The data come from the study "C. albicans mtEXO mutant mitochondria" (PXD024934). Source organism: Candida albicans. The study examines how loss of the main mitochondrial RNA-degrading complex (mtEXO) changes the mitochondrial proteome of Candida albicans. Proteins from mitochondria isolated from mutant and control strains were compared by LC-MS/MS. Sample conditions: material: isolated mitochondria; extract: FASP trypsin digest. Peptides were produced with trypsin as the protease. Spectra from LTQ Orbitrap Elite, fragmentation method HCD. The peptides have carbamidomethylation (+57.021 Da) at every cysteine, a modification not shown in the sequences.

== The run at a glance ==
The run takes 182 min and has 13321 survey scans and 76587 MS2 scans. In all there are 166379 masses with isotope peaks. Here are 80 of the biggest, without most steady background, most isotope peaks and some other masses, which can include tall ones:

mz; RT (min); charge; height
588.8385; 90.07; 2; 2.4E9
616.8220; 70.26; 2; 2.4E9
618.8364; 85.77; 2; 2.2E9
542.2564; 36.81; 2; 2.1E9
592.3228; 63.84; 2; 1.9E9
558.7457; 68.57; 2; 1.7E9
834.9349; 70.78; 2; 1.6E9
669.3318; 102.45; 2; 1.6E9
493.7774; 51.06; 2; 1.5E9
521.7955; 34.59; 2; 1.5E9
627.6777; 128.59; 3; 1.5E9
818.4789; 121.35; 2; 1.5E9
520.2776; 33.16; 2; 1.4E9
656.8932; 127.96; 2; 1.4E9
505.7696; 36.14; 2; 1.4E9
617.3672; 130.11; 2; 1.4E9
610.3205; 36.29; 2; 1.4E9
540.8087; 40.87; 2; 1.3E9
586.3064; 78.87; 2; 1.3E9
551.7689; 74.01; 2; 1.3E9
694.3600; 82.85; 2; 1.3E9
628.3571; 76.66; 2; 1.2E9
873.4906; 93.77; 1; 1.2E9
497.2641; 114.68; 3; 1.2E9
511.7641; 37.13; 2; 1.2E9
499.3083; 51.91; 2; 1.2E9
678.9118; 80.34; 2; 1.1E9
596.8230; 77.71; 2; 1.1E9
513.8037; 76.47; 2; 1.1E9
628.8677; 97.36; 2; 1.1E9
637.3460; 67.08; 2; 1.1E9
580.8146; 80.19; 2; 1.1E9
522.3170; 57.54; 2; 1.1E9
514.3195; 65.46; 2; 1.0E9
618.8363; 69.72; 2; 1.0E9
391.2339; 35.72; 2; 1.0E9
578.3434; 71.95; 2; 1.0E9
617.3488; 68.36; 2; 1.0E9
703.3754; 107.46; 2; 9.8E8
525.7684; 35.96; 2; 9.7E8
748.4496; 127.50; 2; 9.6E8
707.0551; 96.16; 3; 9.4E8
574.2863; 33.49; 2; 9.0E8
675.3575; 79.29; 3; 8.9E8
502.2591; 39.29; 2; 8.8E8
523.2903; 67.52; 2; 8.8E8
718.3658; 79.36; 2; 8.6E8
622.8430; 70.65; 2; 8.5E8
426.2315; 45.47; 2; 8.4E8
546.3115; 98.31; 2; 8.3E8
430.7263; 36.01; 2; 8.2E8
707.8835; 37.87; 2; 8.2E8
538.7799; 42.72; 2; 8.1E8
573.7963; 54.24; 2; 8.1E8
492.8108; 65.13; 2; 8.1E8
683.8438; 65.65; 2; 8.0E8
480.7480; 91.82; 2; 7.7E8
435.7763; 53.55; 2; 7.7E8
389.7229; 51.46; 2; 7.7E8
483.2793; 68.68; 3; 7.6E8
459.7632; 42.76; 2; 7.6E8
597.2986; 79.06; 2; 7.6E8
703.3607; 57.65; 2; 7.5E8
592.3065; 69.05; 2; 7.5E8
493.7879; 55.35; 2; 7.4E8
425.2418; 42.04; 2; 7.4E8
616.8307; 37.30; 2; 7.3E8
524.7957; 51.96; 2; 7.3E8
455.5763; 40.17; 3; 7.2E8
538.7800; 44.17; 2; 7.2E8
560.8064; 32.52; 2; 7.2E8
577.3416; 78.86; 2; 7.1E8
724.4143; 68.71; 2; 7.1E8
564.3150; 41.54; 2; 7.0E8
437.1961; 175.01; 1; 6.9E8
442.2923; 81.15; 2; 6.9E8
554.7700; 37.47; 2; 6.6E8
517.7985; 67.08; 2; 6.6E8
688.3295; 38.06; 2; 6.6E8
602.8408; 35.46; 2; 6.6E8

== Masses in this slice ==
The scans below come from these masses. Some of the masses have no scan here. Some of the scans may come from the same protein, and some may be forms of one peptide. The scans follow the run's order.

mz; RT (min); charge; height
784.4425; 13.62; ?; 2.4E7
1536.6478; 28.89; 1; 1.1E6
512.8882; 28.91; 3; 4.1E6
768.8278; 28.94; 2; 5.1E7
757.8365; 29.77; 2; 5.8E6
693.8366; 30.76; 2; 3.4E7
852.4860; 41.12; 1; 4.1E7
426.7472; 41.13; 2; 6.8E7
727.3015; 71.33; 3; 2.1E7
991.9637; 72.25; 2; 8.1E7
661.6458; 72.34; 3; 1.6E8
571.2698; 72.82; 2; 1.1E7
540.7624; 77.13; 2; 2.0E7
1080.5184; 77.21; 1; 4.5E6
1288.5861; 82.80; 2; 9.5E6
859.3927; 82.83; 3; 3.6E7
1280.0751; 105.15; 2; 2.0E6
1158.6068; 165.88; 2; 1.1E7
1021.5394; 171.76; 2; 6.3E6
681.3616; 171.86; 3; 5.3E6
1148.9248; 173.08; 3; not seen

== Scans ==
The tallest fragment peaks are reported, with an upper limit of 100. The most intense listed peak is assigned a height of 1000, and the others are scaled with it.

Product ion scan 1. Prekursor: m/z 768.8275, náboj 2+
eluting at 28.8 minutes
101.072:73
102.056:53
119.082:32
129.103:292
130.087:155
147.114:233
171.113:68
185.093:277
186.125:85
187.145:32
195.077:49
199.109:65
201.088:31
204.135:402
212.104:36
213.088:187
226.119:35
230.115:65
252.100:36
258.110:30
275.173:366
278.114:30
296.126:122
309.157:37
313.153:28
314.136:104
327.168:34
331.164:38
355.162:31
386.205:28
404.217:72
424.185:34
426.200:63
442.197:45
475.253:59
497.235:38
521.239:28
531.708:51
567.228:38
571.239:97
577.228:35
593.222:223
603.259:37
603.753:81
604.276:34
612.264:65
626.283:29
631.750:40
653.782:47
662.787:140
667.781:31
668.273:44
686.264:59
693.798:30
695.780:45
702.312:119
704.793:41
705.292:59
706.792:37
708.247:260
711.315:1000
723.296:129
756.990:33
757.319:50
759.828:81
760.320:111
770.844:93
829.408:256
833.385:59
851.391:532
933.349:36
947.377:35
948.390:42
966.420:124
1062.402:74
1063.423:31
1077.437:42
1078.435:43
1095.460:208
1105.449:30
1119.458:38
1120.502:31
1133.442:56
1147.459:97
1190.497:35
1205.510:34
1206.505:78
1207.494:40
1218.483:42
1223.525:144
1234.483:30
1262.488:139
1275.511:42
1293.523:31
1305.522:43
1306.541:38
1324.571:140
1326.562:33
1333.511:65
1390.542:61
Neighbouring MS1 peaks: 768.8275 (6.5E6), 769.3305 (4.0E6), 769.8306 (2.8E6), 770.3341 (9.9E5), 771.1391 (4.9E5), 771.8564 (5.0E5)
Matched peaks: none made
Match: unassigned

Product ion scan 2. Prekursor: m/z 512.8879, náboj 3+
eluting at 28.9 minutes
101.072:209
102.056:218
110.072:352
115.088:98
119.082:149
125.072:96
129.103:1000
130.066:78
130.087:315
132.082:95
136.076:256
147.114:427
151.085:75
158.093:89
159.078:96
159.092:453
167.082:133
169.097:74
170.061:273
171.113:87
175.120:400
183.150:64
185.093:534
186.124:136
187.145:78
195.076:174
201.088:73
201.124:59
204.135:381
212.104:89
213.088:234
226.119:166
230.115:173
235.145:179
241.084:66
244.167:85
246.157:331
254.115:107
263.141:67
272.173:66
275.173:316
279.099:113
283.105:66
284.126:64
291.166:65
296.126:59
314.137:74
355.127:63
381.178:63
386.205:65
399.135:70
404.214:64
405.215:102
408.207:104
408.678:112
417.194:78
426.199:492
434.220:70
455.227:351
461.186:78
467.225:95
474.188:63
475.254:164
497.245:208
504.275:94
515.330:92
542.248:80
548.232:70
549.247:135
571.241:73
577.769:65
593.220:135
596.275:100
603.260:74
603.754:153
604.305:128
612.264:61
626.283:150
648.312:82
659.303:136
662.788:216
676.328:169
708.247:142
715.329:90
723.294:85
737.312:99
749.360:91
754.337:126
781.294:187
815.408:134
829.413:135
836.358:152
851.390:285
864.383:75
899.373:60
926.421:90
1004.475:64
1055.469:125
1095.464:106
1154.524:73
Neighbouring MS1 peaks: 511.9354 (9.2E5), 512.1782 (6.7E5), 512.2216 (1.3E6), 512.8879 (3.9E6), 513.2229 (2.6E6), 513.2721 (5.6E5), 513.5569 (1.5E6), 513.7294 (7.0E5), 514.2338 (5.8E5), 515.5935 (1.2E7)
Matched peaks:
| m/z | ion |
|---|---|
| 147.114 | y1 +K |
| 204.135 | y2 +G |
| 275.173 | y3 +A |
| 404.214 | y4 +E |
| 475.254 | y5 +A |
| 626.283 | y6 +E(na) |
| 754.337 | y7 +Q |
| 851.390 | y8 +P |
| 426.199 | y8++ |
| 1095.464 | y10 +ED |
| 548.232 | y10++ |
| 612.264 | y11++ +Q |
| 662.788 | y12++ +T |
| 213.088 | b2 +DP |
| 314.137 | b3 +T |
| 571.241 | b5 +QE |
| 129.103 | y1-H2O |
| 130.087 | y1-NH3 |
| 186.124 | y2-H2O |
| 386.205 | y4-H2O |
| 737.312 | y7-NH3 |
| 417.194 | y8-H2O++ |
| 603.260 | y11-H2O++ |
| 603.754 | y11-NH3++ |
| 195.076 | b2-H2O |
| 296.126 | b3-H2O |
| 185.093 | a2 |
| 474.188 | int. TQED |
| 101.072 | imm. Q |
| 102.056 | imm. E |
Match: DPTQEDPQEAEAGK with a sodium ion in place of a proton (+21.982 Da) (unlocalised)
Reliability: good
Source protein: Succinate--CoA ligase [ADP-forming] subunit beta, mitochondrial (LSC2, A0A1D8PTB5)

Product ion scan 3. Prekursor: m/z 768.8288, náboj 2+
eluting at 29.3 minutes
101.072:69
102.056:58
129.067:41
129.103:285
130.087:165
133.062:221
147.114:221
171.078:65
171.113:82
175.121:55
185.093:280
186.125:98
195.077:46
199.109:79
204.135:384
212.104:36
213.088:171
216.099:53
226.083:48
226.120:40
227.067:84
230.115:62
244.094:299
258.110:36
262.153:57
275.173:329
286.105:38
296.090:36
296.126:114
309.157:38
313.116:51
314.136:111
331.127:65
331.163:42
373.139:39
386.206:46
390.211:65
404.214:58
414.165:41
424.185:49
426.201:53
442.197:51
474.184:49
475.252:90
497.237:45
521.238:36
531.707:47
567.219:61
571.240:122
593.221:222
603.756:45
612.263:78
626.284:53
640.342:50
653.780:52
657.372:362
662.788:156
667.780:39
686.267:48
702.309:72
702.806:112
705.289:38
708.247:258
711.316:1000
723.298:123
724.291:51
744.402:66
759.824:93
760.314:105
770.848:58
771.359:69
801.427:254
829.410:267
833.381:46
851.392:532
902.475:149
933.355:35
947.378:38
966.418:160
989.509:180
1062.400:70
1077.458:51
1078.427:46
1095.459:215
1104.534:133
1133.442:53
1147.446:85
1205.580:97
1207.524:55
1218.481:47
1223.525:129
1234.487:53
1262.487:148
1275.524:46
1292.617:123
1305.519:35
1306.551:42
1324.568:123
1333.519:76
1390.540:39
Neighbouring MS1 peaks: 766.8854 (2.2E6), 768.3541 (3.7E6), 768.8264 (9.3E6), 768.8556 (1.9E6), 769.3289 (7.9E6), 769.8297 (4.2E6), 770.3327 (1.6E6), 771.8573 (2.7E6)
Same neutral mass as scan 2, in a different charge state and at about the same time. Shared peaks include scan 2's y4, y5, y6, y8, y8++, y10, y11++ and y12++.
Matched peaks:
| m/z | ion |
|---|---|
| 147.114 | y1 +K |
| 204.135 | y2 +G |
| 275.173 | y3 +A |
| 404.214 | y4 +E |
| 475.252 | y5 +A |
| 626.284 | y6 +E(na) |
| 851.392 | y8 +PQ |
| 426.201 | y8++ |
| 966.418 | y9 +D |
| 1095.459 | y10 +E |
| 1223.525 | y11 +Q |
| 612.263 | y11++ |
| 1324.568 | y12 +T |
| 662.788 | y12++ |
| 711.316 | y13++ +P |
| 213.088 | b2 +DP |
| 314.136 | b3 +T |
| 442.197 | b4 +Q |
| 571.240 | b5 +E |
| 686.267 | b6 +D |
| 1062.400 | b9 +PQE(na) |
| 1133.442 | b10 +A |
| 1262.487 | b11 +E |
| 1333.519 | b12 +A |
| 1390.540 | b13 +G |
| 129.103 | y1-H2O |
| 130.087 | y1-NH3 |
| 186.125 | y2-H2O |
| 386.206 | y4-H2O |
| 833.381 | y8-H2O |
| 1077.458 | y10-H2O |
| 1078.427 | y10-NH3 |
| 603.756 | y11-NH3++ |
| 1306.551 | y12-H2O |
| 653.780 | y12-H2O++ |
| 702.309 | y13-H2O++ |
| 702.806 | y13-NH3++ |
| 195.077 | b2-H2O |
| 296.126 | b3-H2O |
| 424.185 | b4-H2O |
| 185.093 | a2 |
| 1234.487 | a11 |
| 759.824 | precursor-H2O++ |
| 760.314 | precursor-NH3++ |
| 129.067 | int. AG |
| 171.113 | int. PT-CO |
| 199.109 | int. PT |
| 212.104 | int. TQ-H2O |
| 226.120 | int. PQ |
| 230.115 | int. TQ |
| 258.110 | int. QE |
| 373.139 | int. QED |
| 474.184 | int. TQED |
| 101.072 | imm. Q |
| 102.056 | imm. E |
Match: DPTQEDPQEAEAGK + a sodium ion in place of a proton (+21.982 Da) (site open)
Reliability: good
Source protein: Succinate--CoA ligase [ADP-forming] subunit beta, mitochondrial (LSC2, A0A1D8PTB5)

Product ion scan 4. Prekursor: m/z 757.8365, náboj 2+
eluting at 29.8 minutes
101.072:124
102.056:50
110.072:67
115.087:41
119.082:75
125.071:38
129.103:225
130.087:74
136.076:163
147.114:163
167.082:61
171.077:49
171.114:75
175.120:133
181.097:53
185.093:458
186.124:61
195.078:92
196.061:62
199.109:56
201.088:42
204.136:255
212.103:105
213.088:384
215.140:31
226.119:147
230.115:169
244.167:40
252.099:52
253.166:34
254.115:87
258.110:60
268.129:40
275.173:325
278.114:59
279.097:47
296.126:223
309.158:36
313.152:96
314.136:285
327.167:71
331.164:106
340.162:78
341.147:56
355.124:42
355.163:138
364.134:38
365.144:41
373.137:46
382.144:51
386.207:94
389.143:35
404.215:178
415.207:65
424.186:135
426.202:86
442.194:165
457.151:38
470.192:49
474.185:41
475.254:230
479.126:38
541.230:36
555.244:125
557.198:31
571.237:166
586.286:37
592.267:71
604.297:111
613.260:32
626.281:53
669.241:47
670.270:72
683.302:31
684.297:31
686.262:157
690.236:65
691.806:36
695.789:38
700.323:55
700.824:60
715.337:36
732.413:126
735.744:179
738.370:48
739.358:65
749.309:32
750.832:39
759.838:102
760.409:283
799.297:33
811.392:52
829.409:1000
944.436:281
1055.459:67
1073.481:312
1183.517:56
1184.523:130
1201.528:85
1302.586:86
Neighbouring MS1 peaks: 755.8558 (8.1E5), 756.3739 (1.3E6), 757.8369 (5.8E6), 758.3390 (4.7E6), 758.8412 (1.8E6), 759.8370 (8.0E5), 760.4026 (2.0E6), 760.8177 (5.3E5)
Relative to scan 2, this peptide measures about 21.98 Da lighter. Recurring here: that scan's b2, b3, b5, y1, y2, y3, y4 and y5. Moved by the same mass, divided by the ion's charge: scan 2's y6 to 604.297, y8 to 829.409, y8++ to 415.207, y10 to 1073.481.
Matched peaks:
| m/z | ion |
|---|---|
| 147.114 | y1 +K |
| 204.136 | y2 +G |
| 275.173 | y3 +A |
| 404.215 | y4 +E |
| 475.254 | y5 +A |
| 604.297 | y6 +E |
| 829.409 | y8 +PQ |
| 415.207 | y8++ |
| 944.436 | y9 +D |
| 1073.481 | y10 +E |
| 1201.528 | y11 +Q |
| 1302.586 | y12 +T |
| 700.323 | y13++ +P |
| 213.088 | b2 +DP |
| 314.136 | b3 +T |
| 442.194 | b4 +Q |
| 571.237 | b5 +E |
| 686.262 | b6 +D |
| 129.103 | y1-H2O |
| 130.087 | y1-NH3 |
| 186.124 | y2-H2O |
| 386.207 | y4-H2O |
| 586.286 | y6-H2O |
| 811.392 | y8-H2O |
| 1055.459 | y10-H2O |
| 1184.523 | y11-NH3 |
| 592.267 | y11-H2O++ |
| 691.806 | y13-NH3++ |
| 195.078 | b2-H2O |
| 296.126 | b3-H2O |
| 424.186 | b4-H2O |
| 669.241 | b6-NH3 |
| 185.093 | a2 |
| 171.114 | int. PT-CO |
| 181.097 | int. PT-H2O |
| 199.109 | int. PT |
| 201.088 | int. EA |
| 212.103 | int. TQ-H2O |
| 226.119 | int. PQ |
| 230.115 | int. TQ |
| 258.110 | int. QE |
| 309.158 | int. PTQ-H2O |
| 327.167 | int. PTQ |
| 341.147 | int. DPQ |
| 355.124 | int. QED-H2O |
| 355.163 | int. PQE |
| 373.137 | int. QED |
| 426.202 | int. PQEA |
| 470.192 | int. QEDP |
| 474.185 | int. TQED |
| 555.244 | int. PQEAE |
| 626.281 | int. PQEAEA |
| 101.072 | imm. Q |
| 102.056 | imm. E |
| 700.824 | y13++ 13C |
Match: DPTQEDPQEAEAGK
Reliability: firm
Source protein: Succinate--CoA ligase [ADP-forming] subunit beta, mitochondrial (LSC2, A0A1D8PTB5)

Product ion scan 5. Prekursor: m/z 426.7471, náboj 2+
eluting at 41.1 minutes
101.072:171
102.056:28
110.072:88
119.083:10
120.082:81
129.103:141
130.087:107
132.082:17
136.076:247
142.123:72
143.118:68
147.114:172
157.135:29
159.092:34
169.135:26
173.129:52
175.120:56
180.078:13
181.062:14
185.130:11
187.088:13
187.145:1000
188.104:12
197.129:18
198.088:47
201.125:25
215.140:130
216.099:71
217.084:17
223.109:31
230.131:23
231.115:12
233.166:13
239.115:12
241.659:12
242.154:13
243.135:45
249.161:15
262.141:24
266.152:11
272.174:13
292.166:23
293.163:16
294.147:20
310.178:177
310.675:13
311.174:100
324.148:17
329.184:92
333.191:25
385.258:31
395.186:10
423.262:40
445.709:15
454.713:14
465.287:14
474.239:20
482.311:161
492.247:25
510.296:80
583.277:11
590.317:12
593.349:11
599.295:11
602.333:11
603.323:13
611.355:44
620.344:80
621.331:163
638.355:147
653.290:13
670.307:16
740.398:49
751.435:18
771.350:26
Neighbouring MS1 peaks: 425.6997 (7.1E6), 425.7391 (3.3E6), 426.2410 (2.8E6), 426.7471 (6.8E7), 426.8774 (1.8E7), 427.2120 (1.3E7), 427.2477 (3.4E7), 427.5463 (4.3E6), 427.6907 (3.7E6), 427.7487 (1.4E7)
Matched peaks:
| m/z | ion |
|---|---|
| 147.114 | y1 +K |
| 310.178 | y2 +Y |
| 423.262 | y3 +L |
| 510.296 | y4 +S |
| 638.355 | y5 +Q |
| 751.435 | y6 +I |
| 215.140 | b2 +TI |
| 129.103 | y1-H2O |
| 130.087 | y1-NH3 |
| 292.166 | y2-H2O |
| 620.344 | y5-H2O |
| 621.331 | y5-NH3 |
| 310.675 | y5-H2O++ |
| 197.129 | b2-H2O |
| 187.145 | a2 |
| 173.129 | int. SL-CO |
| 188.104 | int. QS-CO |
| 198.088 | int. QS-H2O |
| 201.125 | int. SL |
| 216.099 | int. QS |
| 311.174 | int. IQS-H2O |
| 329.184 | int. IQS |
| 492.247 | int. QSLY |
| 101.072 | imm. Q |
| 136.076 | imm. Y |
Match: TIQSLYK
Reliability: firm
Source protein: Succinate--CoA ligase [ADP-forming] subunit beta, mitochondrial (LSC2, A0A1D8PTB5)
Likely co-fragmented peptide: IEEPPIR (2+), giving y1 175.120, b2 243.135, y3 385.258, y4 482.311, y5 611.355, y6 740.398

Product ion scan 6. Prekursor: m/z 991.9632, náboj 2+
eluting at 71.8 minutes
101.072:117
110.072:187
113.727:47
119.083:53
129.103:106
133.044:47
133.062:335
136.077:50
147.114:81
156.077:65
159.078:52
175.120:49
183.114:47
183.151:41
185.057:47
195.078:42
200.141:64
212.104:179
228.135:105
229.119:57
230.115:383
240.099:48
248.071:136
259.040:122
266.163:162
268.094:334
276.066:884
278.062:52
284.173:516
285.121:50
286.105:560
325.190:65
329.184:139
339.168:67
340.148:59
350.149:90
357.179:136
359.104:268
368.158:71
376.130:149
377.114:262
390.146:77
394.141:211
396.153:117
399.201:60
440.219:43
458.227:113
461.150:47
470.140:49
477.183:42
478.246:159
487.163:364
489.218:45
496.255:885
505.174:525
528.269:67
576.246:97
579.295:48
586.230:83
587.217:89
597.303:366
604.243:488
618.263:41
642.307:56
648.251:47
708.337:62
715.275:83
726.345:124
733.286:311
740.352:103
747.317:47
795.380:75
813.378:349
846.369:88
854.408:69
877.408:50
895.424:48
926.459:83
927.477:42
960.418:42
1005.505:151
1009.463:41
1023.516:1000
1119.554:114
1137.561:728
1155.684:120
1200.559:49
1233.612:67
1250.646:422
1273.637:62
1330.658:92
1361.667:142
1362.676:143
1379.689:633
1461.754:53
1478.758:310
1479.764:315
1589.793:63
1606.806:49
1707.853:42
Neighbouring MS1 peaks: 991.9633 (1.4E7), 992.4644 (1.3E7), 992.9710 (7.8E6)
Matched peaks:
| m/z | ion |
|---|---|
| 147.114 | y1 +K |
| 284.173 | y2 +H |
| 399.201 | y3 +D |
| 496.255 | y4 +P |
| 597.303 | y5 +T |
| 726.345 | y6 +E |
| 813.378 | y7 +S |
| 926.459 | y8 +L |
| 1023.516 | y9 +P |
| 1137.561 | y10 +N |
| 1250.646 | y11 +I |
| 1379.689 | y12 +E |
| 1478.758 | y13 +V |
| 1606.806 | y14 +Q |
| 1707.853 | y15 +T |
| 276.066 | b2 +DC |
| 377.114 | b3 +T |
| 505.174 | b4 +Q |
| 604.243 | b5 +V |
| 733.286 | b6 +E |
| 846.369 | b7 +I |
| 960.418 | b8 +N |
| 129.103 | y1-H2O |
| 266.163 | y2-H2O |
| 478.246 | y4-H2O |
| 579.295 | y5-H2O |
| 708.337 | y6-H2O |
| 1005.505 | y9-H2O |
| 1119.554 | y10-H2O |
| 1233.612 | y11-NH3 |
| 1361.667 | y12-H2O |
| 1589.793 | y14-NH3 |
| 359.104 | b3-H2O |
| 487.163 | b4-H2O |
| 586.230 | b5-H2O |
| 587.217 | b5-NH3 |
| 715.275 | b6-H2O |
| 248.071 | a2 |
| 477.183 | a4 |
| 576.246 | a5 |
| 200.141 | int. QV-CO |
| 212.104 | int. NP |
| 228.135 | int. QV |
| 229.119 | int. VE |
| 230.115 | int. TQ |
| 325.190 | int. INP |
| 329.184 | int. TQV |
| 339.168 | int. QVE-H2O |
| 350.149 | int. PDH |
| 357.179 | int. QVE |
| 390.146 | int. CTQ |
| 458.227 | int. TQVE |
| 489.218 | int. CTQV |
| 528.269 | int. PLSET |
| 101.072 | imm. Q |
| 110.072 | imm. H |
| 133.044 | imm. C(cam) |
| 1362.676 | y12-H2O 13C |
| 1479.764 | y13 13C |
Match: DCTQVEINPLSETPDHK
Reliability: firm
Source protein: Succinate--CoA ligase [ADP-forming] subunit beta, mitochondrial (LSC2, A0A1D8PTB5)

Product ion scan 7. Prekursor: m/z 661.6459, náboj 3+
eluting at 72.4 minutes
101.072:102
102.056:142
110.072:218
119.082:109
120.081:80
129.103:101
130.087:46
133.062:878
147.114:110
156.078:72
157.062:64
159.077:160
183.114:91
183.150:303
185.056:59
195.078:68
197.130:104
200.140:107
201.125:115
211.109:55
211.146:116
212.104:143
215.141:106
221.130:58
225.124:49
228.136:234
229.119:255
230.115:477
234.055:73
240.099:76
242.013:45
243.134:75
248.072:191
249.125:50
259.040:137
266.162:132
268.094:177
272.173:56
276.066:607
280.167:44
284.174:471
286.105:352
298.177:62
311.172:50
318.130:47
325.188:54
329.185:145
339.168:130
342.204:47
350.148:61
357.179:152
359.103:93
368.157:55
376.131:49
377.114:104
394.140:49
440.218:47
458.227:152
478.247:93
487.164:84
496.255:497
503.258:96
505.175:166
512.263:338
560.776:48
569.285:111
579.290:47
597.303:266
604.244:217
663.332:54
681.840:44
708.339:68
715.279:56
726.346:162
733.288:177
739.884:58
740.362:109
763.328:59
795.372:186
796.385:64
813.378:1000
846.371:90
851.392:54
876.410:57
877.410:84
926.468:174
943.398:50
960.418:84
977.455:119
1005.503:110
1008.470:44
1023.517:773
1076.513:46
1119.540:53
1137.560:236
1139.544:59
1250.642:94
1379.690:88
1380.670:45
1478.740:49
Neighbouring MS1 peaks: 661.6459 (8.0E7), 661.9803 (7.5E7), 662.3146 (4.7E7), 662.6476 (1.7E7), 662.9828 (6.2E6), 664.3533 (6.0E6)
The same neutral mass as scan 6, at another charge. Shared peaks include scan 6's y5, y6, y7, y8, y9, y10, y11 and y12.
Matched peaks:
| m/z | ion |
|---|---|
| 147.114 | y1 +K |
| 284.174 | y2 +H |
| 496.255 | y4 +PD |
| 597.303 | y5 +T |
| 726.346 | y6 +E |
| 813.378 | y7 +S |
| 926.468 | y8 +L |
| 1023.517 | y9 +P |
| 512.263 | y9++ |
| 1137.560 | y10 +N |
| 569.285 | y10++ |
| 1250.642 | y11 +I |
| 1379.690 | y12 +E |
| 739.884 | y13++ +V |
| 276.066 | b2 +DC |
| 377.114 | b3 +T |
| 505.175 | b4 +Q |
| 604.244 | b5 +V |
| 733.288 | b6 +E |
| 846.371 | b7 +I |
| 960.418 | b8 +N |
| 129.103 | y1-H2O |
| 130.087 | y1-NH3 |
| 266.162 | y2-H2O |
| 478.247 | y4-H2O |
| 579.290 | y5-H2O |
| 708.339 | y6-H2O |
| 795.372 | y7-H2O |
| 1005.503 | y9-H2O |
| 503.258 | y9-H2O++ |
| 560.776 | y10-NH3++ |
| 681.840 | y12-NH3++ |
| 359.103 | b3-H2O |
| 487.164 | b4-H2O |
| 715.279 | b6-H2O |
| 248.072 | a2 |
| 183.114 | int. LS-H2O |
| 183.150 | int. PL-CO |
| 200.140 | int. QV-CO |
| 201.125 | int. LS |
| 211.109 | int. VE-H2O |
| 211.146 | int. PL |
| 212.104 | int. NP |
| 215.141 | int. EI-CO |
| 225.124 | int. EI-H2O |
| 228.136 | int. QV |
| 229.119 | int. VE |
| 230.115 | int. TQ |
| 243.134 | int. EI |
| 280.167 | int. PLS-H2O |
| 298.177 | int. PLS |
| 311.172 | int. TQV-H2O |
| 318.130 | int. SET |
| 325.188 | int. INP |
| 329.185 | int. TQV |
| 339.168 | int. QVE-H2O |
| 342.204 | int. VEI |
| 350.148 | int. PDH |
| 357.179 | int. QVE |
| 458.227 | int. TQVE |
| 101.072 | imm. Q |
| 102.056 | imm. E |
| 110.072 | imm. H |
Match: DCTQVEINPLSETPDHK
Reliability: firm
Source protein: Succinate--CoA ligase [ADP-forming] subunit beta, mitochondrial (LSC2, A0A1D8PTB5)

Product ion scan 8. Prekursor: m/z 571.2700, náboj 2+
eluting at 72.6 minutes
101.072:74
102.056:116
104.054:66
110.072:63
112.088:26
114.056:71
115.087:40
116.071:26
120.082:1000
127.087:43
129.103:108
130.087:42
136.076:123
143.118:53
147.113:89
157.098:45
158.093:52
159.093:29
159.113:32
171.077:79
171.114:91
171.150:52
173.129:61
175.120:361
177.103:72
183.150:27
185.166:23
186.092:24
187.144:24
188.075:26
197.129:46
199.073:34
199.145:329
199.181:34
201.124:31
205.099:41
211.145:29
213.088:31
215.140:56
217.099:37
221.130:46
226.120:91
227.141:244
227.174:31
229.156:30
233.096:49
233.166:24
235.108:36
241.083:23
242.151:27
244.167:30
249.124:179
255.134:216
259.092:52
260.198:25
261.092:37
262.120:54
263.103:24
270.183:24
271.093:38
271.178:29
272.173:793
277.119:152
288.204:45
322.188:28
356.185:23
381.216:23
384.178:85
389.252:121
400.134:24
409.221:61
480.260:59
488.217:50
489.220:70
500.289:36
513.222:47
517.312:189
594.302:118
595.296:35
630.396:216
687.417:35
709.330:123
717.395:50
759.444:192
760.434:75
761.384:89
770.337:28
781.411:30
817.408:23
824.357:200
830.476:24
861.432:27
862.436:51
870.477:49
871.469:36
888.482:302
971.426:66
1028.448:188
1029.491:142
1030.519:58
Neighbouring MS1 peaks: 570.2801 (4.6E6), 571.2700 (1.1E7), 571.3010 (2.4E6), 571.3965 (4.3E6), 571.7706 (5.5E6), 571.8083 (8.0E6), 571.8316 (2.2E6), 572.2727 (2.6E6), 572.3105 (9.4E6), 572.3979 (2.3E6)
Matched peaks:
| m/z | ion |
|---|---|
| 175.120 | y1 +R |
| 322.188 | y2 +F |
| 409.221 | y3 +S |
| 480.260 | y4 +A |
| 594.302 | y5 +N |
| 709.330 | y6 +D |
| 824.357 | y7 +D |
| 971.426 | y8 +F |
| 1028.448 | y9 +G |
| 171.114 | b2 +LG |
| 158.093 | y1-NH3 |
| 143.118 | a2 |
| 112.088 | imm. R-NH3 |
| 120.082 | imm. F |
Match: LGFDDNASFR
Reliability: firm
Source protein: Succinate--CoA ligase [ADP-forming] subunit beta, mitochondrial (LSC2, A0A1D8PTB5)

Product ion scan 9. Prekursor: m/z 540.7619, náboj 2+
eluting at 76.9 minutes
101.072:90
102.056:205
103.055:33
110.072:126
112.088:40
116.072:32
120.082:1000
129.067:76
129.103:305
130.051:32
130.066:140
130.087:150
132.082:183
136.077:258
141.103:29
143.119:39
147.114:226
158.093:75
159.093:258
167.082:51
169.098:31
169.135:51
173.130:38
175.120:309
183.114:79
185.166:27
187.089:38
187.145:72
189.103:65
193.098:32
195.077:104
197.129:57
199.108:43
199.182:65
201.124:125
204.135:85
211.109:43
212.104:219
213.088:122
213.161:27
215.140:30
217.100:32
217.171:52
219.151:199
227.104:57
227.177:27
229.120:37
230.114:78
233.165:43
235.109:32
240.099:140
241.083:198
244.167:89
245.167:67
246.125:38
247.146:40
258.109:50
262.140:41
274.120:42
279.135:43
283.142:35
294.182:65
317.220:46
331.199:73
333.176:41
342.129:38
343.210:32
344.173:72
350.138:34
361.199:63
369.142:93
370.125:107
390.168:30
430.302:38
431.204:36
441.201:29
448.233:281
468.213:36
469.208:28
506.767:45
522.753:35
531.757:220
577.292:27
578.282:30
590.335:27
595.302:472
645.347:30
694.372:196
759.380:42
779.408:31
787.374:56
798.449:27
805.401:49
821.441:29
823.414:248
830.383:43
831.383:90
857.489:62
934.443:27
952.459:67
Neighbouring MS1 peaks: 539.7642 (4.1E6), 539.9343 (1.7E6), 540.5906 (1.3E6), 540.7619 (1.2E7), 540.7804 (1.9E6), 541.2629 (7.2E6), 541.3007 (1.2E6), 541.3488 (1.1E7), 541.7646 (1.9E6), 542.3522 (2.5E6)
Matched peaks:
| m/z | ion |
|---|---|
| 175.120 | y1 +R |
| 361.199 | y2 +W |
| 448.233 | y3 +S |
| 595.302 | y4 +F |
| 694.372 | y5 +V |
| 823.414 | y6 +E |
| 952.459 | y7 +E |
| 258.109 | b2 +QE |
| 158.093 | y1-NH3 |
| 344.173 | y2-NH3 |
| 431.204 | y3-NH3 |
| 577.292 | y4-H2O |
| 805.401 | y6-H2O |
| 934.443 | y7-H2O |
| 240.099 | b2-H2O |
| 241.083 | b2-NH3 |
| 369.142 | b3-H2O |
| 370.125 | b3-NH3 |
| 468.213 | b4-H2O |
| 101.072 | a1 |
| 230.114 | a2 |
| 531.757 | precursor-H2O++ |
| 201.124 | int. EV-CO |
| 211.109 | int. EV-H2O |
| 217.100 | int. FS-H2O |
| 219.151 | int. VF-CO |
| 229.120 | int. EV |
| 235.109 | int. FS |
| 246.125 | int. SW-CO |
| 247.146 | int. VF |
| 274.120 | int. SW |
| 102.056 | imm. E |
| 112.088 | imm. R-NH3 |
| 120.082 | imm. F |
| 159.093 | imm. W |
Match: QEEVFSWR
Reliability: firm
Source protein: Succinate--CoA ligase [ADP-forming] subunit beta, mitochondrial (LSC2, A0A1D8PTB5)

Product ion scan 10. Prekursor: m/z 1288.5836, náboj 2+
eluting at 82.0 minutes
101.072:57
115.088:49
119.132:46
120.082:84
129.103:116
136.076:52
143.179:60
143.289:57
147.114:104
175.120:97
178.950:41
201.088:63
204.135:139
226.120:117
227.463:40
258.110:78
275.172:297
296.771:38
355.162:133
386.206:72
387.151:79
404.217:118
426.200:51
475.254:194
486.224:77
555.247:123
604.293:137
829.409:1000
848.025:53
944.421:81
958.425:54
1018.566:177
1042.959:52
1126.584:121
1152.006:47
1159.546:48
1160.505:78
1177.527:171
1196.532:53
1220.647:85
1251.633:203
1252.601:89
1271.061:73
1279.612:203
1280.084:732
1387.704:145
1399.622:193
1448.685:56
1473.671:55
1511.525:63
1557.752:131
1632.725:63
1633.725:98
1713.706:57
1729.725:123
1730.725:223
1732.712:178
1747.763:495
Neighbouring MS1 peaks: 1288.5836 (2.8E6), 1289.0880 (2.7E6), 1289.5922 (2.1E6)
Against scan 4, the neutral mass is about 1061.49 Da heavier. Shared peaks include scan 4's y1, y2, y3, y4, y5, y6, y8 and y9. Moved by the same mass: scan 4's b5 to 1632.725 (b13 here), b6 to 1747.763 (b14 here).
Matched peaks:
| m/z | ion |
|---|---|
| 147.114 | y1 +K |
| 204.135 | y2 +G |
| 275.172 | y3 +A |
| 404.217 | y4 +E |
| 475.254 | y5 +A |
| 604.293 | y6 +E |
| 829.409 | y8 +PQ |
| 944.421 | y9 +D |
| 1399.622 | y13 |
| 258.110 | b2 +QE |
| 387.151 | b3 +E |
| 486.224 | b4 +V |
| 1177.527 | b9 |
| 1632.725 | b13 |
| 1747.763 | b14 +D |
| 129.103 | y1-H2O |
| 386.206 | y4-H2O |
| 1160.505 | b9-NH3 |
| 1729.725 | b14-H2O |
| 1730.725 | b14-NH3 |
| 1042.959 | b17-NH3++ |
| 101.072 | a1 |
| 1280.084 | precursor-NH3++ |
| 201.088 | int. EA |
| 226.120 | int. PQ |
| 355.162 | int. PQE |
| 426.200 | int. PQEA |
| 555.247 | int. PQEAE |
| 120.082 | imm. F |
| 1633.725 | b13 13C |
Match: QEEVFSWRDPTQEDPQEAEAGK
Reliability: firm
Source protein: Succinate--CoA ligase [ADP-forming] subunit beta, mitochondrial (LSC2, A0A1D8PTB5)

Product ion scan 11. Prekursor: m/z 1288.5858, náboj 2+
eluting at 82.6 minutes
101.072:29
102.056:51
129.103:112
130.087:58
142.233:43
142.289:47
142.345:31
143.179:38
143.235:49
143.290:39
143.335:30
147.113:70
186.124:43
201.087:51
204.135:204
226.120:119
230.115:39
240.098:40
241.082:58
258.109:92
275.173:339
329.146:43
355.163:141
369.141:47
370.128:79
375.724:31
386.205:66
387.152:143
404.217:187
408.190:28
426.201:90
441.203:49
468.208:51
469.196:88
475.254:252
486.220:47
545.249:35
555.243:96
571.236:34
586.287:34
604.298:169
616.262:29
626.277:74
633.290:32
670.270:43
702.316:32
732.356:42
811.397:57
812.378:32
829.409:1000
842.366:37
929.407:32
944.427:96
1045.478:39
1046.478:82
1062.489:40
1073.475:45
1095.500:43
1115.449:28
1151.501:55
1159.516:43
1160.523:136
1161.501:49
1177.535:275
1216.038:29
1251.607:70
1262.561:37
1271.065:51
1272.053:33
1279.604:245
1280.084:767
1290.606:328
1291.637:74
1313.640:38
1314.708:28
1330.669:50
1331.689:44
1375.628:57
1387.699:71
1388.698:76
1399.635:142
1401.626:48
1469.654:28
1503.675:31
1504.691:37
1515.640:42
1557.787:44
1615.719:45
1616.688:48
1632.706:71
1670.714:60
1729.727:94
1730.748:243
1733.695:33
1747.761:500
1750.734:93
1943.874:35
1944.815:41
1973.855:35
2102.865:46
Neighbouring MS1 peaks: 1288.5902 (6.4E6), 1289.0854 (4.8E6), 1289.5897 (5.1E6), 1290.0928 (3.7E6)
Same precursor as scan 10. Recurring here: scan 10's y2, y3, y4, y5, y6, y8, y9 and y13.
Matched peaks:
| m/z | ion |
|---|---|
| 147.113 | y1 +K |
| 204.135 | y2 +G |
| 275.173 | y3 +A |
| 404.217 | y4 +E |
| 475.254 | y5 +A |
| 604.298 | y6 +E |
| 732.356 | y7 +Q |
| 829.409 | y8 +P |
| 944.427 | y9 +D |
| 1073.475 | y10 +E |
| 1399.635 | y13 +PTQ |
| 1943.874 | y17 |
| 1095.500 | y19++ +VF |
| 258.109 | b2 +QE |
| 387.152 | b3 +E |
| 486.220 | b4 +V |
| 633.290 | b5 +F |
| 1062.489 | b8 +SWR |
| 1177.535 | b9 +D |
| 1375.628 | b11 +PT |
| 1503.675 | b12 +Q |
| 1747.761 | b14 +ED |
| 1151.501 | b19++ |
| 129.103 | y1-H2O |
| 130.087 | y1-NH3 |
| 186.124 | y2-H2O |
| 386.205 | y4-H2O |
| 586.287 | y6-H2O |
| 811.397 | y8-H2O |
| 812.378 | y8-NH3 |
| 1216.038 | y21-NH3++ |
| 240.098 | b2-H2O |
| 241.082 | b2-NH3 |
| 369.141 | b3-H2O |
| 370.128 | b3-NH3 |
| 468.208 | b4-H2O |
| 469.196 | b4-NH3 |
| 616.262 | b5-NH3 |
| 702.316 | b6-H2O |
| 1045.478 | b8-NH3 |
| 1159.516 | b9-H2O |
| 1615.719 | b13-NH3 |
| 1729.727 | b14-H2O |
| 1730.748 | b14-NH3 |
| 101.072 | a1 |
| 230.115 | a2 |
| 1280.084 | precursor-NH3++ |
| 201.087 | int. EA |
| 226.120 | int. PQ |
| 329.146 | int. QEA |
| 355.163 | int. PQE |
| 426.201 | int. PQEA |
| 545.249 | int. SWRD |
| 555.243 | int. PQEAE |
| 571.236 | int. PTQED |
| 626.277 | int. PQEAEA |
| 102.056 | imm. E |
| 1504.691 | b12 13C |
Match: QEEVFSWRDPTQEDPQEAEAGK
Reliability: firm
Source protein: Succinate--CoA ligase [ADP-forming] subunit beta, mitochondrial (LSC2, A0A1D8PTB5)

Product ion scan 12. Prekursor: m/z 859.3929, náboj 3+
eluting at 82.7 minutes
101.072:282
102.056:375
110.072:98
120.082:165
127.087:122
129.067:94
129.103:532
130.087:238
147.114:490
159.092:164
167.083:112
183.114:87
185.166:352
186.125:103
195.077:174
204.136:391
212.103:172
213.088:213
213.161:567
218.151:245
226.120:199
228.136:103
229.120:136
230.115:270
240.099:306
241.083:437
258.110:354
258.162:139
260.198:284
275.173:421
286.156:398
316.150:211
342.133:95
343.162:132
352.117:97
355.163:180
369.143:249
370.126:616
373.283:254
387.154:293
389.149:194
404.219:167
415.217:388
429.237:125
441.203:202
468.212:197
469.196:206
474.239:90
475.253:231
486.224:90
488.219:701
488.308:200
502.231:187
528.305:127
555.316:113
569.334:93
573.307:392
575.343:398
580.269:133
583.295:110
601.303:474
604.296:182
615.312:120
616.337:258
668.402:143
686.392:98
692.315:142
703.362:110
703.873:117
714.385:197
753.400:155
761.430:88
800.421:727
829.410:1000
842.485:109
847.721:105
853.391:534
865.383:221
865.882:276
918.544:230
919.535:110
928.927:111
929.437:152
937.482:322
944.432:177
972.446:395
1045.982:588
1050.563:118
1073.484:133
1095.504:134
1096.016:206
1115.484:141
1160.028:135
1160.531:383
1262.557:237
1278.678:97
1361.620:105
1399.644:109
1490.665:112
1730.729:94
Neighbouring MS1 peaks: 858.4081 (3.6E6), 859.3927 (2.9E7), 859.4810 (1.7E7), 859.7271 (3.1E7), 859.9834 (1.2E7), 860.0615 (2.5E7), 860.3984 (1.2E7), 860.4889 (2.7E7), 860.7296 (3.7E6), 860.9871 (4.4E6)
Same neutral mass as scan 11, at another charge and at about the same time. Shared peaks include that scan's y4, y5, y6, y8, y9, y10, y13 and y19++.
Matched peaks:
| m/z | ion |
|---|---|
| 147.114 | y1 +K |
| 204.136 | y2 +G |
| 275.173 | y3 +A |
| 404.219 | y4 +E |
| 475.253 | y5 +A |
| 604.296 | y6 +E |
| 829.410 | y8 +PQ |
| 944.432 | y9 +D |
| 1073.484 | y10 +E |
| 1399.644 | y13 +PTQ |
| 928.927 | y16++ +WRD |
| 972.446 | y17++ +S |
| 1045.982 | y18++ +F |
| 1095.504 | y19++ +V |
| 1160.028 | y20++ +E |
| 258.110 | b2 +QE |
| 387.154 | b3 +E |
| 486.224 | b4 +V |
| 129.103 | y1-H2O |
| 130.087 | y1-NH3 |
| 186.125 | y2-H2O |
| 240.099 | b2-H2O |
| 241.083 | b2-NH3 |
| 369.143 | b3-H2O |
| 370.126 | b3-NH3 |
| 468.212 | b4-H2O |
| 469.196 | b4-NH3 |
| 580.269 | b9-H2O++ |
| 1730.729 | b14-NH3 |
| 865.383 | b14-H2O++ |
| 865.882 | b14-NH3++ |
| 101.072 | a1 |
| 230.115 | a2 |
| 853.391 | precursor-H2O+++ |
| 129.067 | int. AG |
| 213.088 | int. DP |
| 226.120 | int. PQ |
| 229.120 | int. EV |
| 342.133 | int. EDP |
| 355.163 | int. PQE |
| 102.056 | imm. E |
| 120.082 | imm. F |
| 159.092 | imm. W |
| 929.437 | y16++ 13C |
Match: QEEVFSWRDPTQEDPQEAEAGK
Reliability: firm
Source protein: Succinate--CoA ligase [ADP-forming] subunit beta, mitochondrial (LSC2, A0A1D8PTB5)

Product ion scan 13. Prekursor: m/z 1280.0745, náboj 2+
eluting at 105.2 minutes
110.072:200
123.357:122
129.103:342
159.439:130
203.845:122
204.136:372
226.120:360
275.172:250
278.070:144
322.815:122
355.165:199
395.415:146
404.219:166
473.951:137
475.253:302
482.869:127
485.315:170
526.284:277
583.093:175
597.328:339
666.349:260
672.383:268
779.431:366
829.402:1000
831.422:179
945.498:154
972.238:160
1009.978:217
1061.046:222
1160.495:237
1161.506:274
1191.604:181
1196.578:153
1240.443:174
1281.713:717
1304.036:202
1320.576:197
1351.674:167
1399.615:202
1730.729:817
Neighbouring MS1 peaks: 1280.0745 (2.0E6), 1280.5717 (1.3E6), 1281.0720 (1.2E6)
Against scan 10, the neutral mass is about 17.02 Da lighter. The peaks in common include scan 10's y2, y3, y4, y5, y8 and y13. Shifted by that mass: that scan's b9 to 1160.495, b14 to 1730.729.
Matched peaks:
| m/z | ion |
|---|---|
| 204.136 | y2 +GK |
| 275.172 | y3 +A |
| 404.219 | y4 +E |
| 475.253 | y5 +A |
| 829.402 | y8 +PQE |
| 1399.615 | y13 |
| 1160.495 | b9 |
| 1730.729 | b14 |
| 129.103 | y1-H2O |
| 1161.506 | b9 13C |
Match: (pyro)-QEEVFSWRDPTQEDPQEAEAGK
Reliability: good
Source protein: Succinate--CoA ligase [ADP-forming] subunit beta, mitochondrial (LSC2, A0A1D8PTB5)

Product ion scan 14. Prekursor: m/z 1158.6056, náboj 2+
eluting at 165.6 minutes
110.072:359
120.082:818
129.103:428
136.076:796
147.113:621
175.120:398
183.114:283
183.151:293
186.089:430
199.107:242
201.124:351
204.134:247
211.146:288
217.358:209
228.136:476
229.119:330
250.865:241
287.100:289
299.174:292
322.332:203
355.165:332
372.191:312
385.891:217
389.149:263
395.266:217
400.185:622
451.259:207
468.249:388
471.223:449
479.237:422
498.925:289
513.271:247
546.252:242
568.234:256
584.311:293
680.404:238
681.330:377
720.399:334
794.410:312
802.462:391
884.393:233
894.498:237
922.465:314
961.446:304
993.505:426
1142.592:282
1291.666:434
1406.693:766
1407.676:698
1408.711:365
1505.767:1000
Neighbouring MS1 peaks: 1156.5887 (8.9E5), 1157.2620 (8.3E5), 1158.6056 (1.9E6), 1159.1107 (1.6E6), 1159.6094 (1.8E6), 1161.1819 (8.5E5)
Matched peaks:
| m/z | ion |
|---|---|
| 147.113 | y1 +K |
| 720.399 | y6 |
| 922.465 | y8 +MA |
| 993.505 | y9 +A |
| 1291.666 | y13 |
| 1406.693 | y14 +N(deam) |
| 1505.767 | y15 +V |
| 229.119 | b2 +LD |
| 400.185 | b4 +GN |
| 513.271 | b5 +I |
| 584.311 | b6 +A |
| 129.103 | y1-H2O |
| 681.330 | b7-NH3 |
| 794.410 | b8-NH3 |
| 201.124 | a2 |
| 372.191 | a4 |
| 186.089 | int. GAG |
| 287.100 | int. DGN |
| 299.174 | int. NIA |
Match: LDGNIANIVN(deam)GAGLAMATMDIIK
Reliability: good
Source protein: Succinate--CoA ligase [ADP-forming] subunit beta, mitochondrial (LSC2, A0A1D8PTB5)

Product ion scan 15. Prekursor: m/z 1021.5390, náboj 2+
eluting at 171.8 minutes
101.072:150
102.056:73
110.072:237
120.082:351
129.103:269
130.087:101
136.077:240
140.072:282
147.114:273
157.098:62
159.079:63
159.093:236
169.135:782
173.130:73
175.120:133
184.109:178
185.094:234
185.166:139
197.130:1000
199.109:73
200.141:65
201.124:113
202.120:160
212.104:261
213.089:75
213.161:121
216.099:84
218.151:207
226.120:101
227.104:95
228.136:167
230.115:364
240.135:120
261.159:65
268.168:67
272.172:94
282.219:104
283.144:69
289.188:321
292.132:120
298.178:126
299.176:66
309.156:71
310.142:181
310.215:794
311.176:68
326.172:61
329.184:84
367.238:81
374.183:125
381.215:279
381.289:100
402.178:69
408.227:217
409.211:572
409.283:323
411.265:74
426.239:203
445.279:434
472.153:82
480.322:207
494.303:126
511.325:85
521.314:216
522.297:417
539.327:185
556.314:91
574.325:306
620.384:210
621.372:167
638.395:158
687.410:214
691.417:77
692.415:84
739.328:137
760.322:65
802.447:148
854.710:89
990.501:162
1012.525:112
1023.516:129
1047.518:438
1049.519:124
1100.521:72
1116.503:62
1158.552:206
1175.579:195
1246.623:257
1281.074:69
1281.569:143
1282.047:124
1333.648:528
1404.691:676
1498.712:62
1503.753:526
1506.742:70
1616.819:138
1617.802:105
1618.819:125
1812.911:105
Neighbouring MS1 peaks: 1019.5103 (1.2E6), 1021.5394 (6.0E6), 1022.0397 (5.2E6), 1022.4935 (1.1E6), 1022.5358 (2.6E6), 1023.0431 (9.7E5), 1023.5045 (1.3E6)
Matched peaks:
| m/z | ion |
|---|---|
| 147.114 | y1 +K |
| 218.151 | y2 +A |
| 289.188 | y3 +A |
| 445.279 | y5 +GV |
| 574.325 | y6 +E |
| 687.410 | y7 +I |
| 802.447 | y8 +D |
| 990.501 | y10 +GM |
| 1047.518 | y11 +G |
| 1175.579 | y12 +Q |
| 1246.623 | y13 +A |
| 1333.648 | y14 +S |
| 1404.691 | y15 +A |
| 1503.753 | y16 +V |
| 1616.819 | y17 +I |
| 230.115 | b2 +QT |
| 426.239 | b4 +PV |
| 539.327 | b5 +I |
| 638.395 | b6 +V |
| 129.103 | y1-H2O |
| 130.087 | y1-NH3 |
| 200.141 | y2-H2O |
| 201.124 | y2-NH3 |
| 556.314 | y6-H2O |
| 1158.552 | y12-NH3 |
| 212.104 | b2-H2O |
| 213.089 | b2-NH3 |
| 309.156 | b3-H2O |
| 310.142 | b3-NH3 |
| 408.227 | b4-H2O |
| 409.211 | b4-NH3 |
| 521.314 | b5-H2O |
| 522.297 | b5-NH3 |
| 620.384 | b6-H2O |
| 621.372 | b6-NH3 |
| 691.417 | b7-H2O |
| 101.072 | a1 |
| 202.120 | a2 |
| 299.176 | a3 |
| 511.325 | a5 |
| 1012.525 | precursor-H2O++ |
| 157.098 | int. GV |
| 159.079 | int. AS |
| 169.135 | int. PV-CO |
| 185.166 | int. VI-CO |
| 197.130 | int. PV |
| 199.109 | int. TP |
| 213.161 | int. VI |
| 228.136 | int. GVA |
| 298.178 | int. TPV |
| 310.215 | int. PVI |
| 329.184 | int. VASA |
| 409.283 | int. PVIV |
| 411.265 | int. TPVI |
| 480.322 | int. PVIVA |
| 102.056 | imm. E |
Match: QTPVIVASAQGGMDIEGVAAK
Reliability: firm
Source protein: Succinate--CoA ligase [ADP-forming] subunit beta, mitochondrial (LSC2, A0A1D8PTB5)

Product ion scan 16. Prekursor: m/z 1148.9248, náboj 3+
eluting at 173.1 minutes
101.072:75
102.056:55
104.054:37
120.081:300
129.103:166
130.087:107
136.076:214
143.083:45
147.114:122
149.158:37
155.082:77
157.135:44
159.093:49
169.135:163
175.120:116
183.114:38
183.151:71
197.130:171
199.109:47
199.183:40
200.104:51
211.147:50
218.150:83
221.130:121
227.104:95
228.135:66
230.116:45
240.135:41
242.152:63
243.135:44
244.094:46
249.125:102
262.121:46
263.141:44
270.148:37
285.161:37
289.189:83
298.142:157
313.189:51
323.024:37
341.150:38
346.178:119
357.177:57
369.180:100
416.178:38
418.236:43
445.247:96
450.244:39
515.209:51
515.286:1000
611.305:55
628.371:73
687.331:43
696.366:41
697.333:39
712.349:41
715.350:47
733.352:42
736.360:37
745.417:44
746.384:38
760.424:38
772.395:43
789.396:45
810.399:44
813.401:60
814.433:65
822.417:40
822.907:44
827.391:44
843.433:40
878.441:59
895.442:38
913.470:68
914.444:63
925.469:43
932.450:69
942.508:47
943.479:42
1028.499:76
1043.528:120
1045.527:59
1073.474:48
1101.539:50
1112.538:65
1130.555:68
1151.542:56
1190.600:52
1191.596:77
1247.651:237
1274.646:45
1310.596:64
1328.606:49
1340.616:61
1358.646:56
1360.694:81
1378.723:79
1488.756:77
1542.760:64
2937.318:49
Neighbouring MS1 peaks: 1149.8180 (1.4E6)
Matched peaks:
| m/z | ion |
|---|---|
| 147.114 | y1 +K |
| 218.150 | y2 +A |
| 289.189 | y3 +A |
| 418.236 | y4 +E |
| 515.286 | y5 +P |
| 628.371 | y6 +I |
| 814.433 | y8 +DA |
| 942.508 | y9 +Q |
| 1043.528 | y10 +T |
| 1190.600 | y11 +F |
| 1247.651 | y12 +G |
| 1360.694 | y13 +L |
| 1488.756 | y15 +GA |
| 249.125 | b2 +TF |
| 346.178 | b3 +P |
| 445.247 | b4 +V |
| 913.470 | b8 |
| 1358.646 | b13 |
| 1542.760 | b15 +LA |
| 129.103 | y1-H2O |
| 130.087 | y1-NH3 |
| 925.469 | y9-NH3 |
| 943.479 | y19-NH3++ |
| 895.442 | b8-H2O |
| 1340.616 | b13-H2O |
| 221.130 | a2 |
| 143.083 | int. AA |
| 169.135 | int. PV-CO |
| 183.151 | int. PL-CO |
| 197.130 | int. PV |
| 199.109 | int. PE-CO |
| 200.104 | int. AGA |
| 211.147 | int. PL |
| 227.104 | int. PE |
| 230.116 | int. TQ |
| 242.152 | int. IAG |
| 243.135 | int. LE |
| 244.094 | int. QD |
| 298.142 | int. PEA |
| 313.189 | int. IAGA |
| 369.180 | int. PEAA |
| 416.178 | int. TQDA |
| 101.072 | imm. Q |
| 102.056 | imm. E |
| 120.081 | imm. F |
Match: TFPVPLEEGVSDSLATEIAGALGFTQDAIPEAAK
Reliability: firm
Source protein: Succinate--CoA ligase [ADP-forming] subunit beta, mitochondrial (LSC2, A0A1D8PTB5)

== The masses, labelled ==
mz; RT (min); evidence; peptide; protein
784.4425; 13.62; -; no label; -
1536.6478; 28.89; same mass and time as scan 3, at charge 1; DPTQEDPQEAEAGK with a sodium ion in place of a proton (+21.982 Da); the site is not settled; LSC2
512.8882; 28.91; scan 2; DPTQEDPQEAEAGK with a sodium ion in place of a proton (+21.982 Da) (unlocalised); LSC2
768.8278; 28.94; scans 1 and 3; DPTQEDPQEAEAGK and a sodium ion in place of a proton (+21.982 Da), position not fixed by the fragments; LSC2
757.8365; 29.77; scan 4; DPTQEDPQEAEAGK; LSC2
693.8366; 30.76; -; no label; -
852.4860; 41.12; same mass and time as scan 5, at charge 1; TIQSLYK; LSC2
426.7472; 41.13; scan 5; TIQSLYK; LSC2
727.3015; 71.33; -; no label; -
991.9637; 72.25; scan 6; DCTQVEINPLSETPDHK; LSC2
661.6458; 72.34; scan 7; DCTQVEINPLSETPDHK; LSC2
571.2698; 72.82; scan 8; LGFDDNASFR; LSC2
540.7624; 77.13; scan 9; QEEVFSWR; LSC2
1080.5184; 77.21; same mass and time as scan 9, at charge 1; QEEVFSWR; LSC2
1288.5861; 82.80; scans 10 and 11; QEEVFSWRDPTQEDPQEAEAGK; LSC2
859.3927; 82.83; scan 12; QEEVFSWRDPTQEDPQEAEAGK; LSC2
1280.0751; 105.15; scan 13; (pyro)-QEEVFSWRDPTQEDPQEAEAGK; LSC2
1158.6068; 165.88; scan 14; LDGNIANIVN(deam)GAGLAMATMDIIK; LSC2
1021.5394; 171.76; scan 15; QTPVIVASAQGGMDIEGVAAK; LSC2
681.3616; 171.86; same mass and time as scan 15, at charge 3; QTPVIVASAQGGMDIEGVAAK; LSC2
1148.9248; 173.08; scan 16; TFPVPLEEGVSDSLATEIAGALGFTQDAIPEAAK; LSC2

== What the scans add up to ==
- Scans 2, 3, 4, 5, 6, 7, 8, 9, 10, 11, 12, 13, 14, 15 and 16: 9 peptides of Succinate--CoA ligase [ADP-forming] subunit beta, mitochondrial (LSC2, A0A1D8PTB5). These scans cover residues 145-165, 172-212, 218-234, 242-273 and 281-303 of its 415 residues.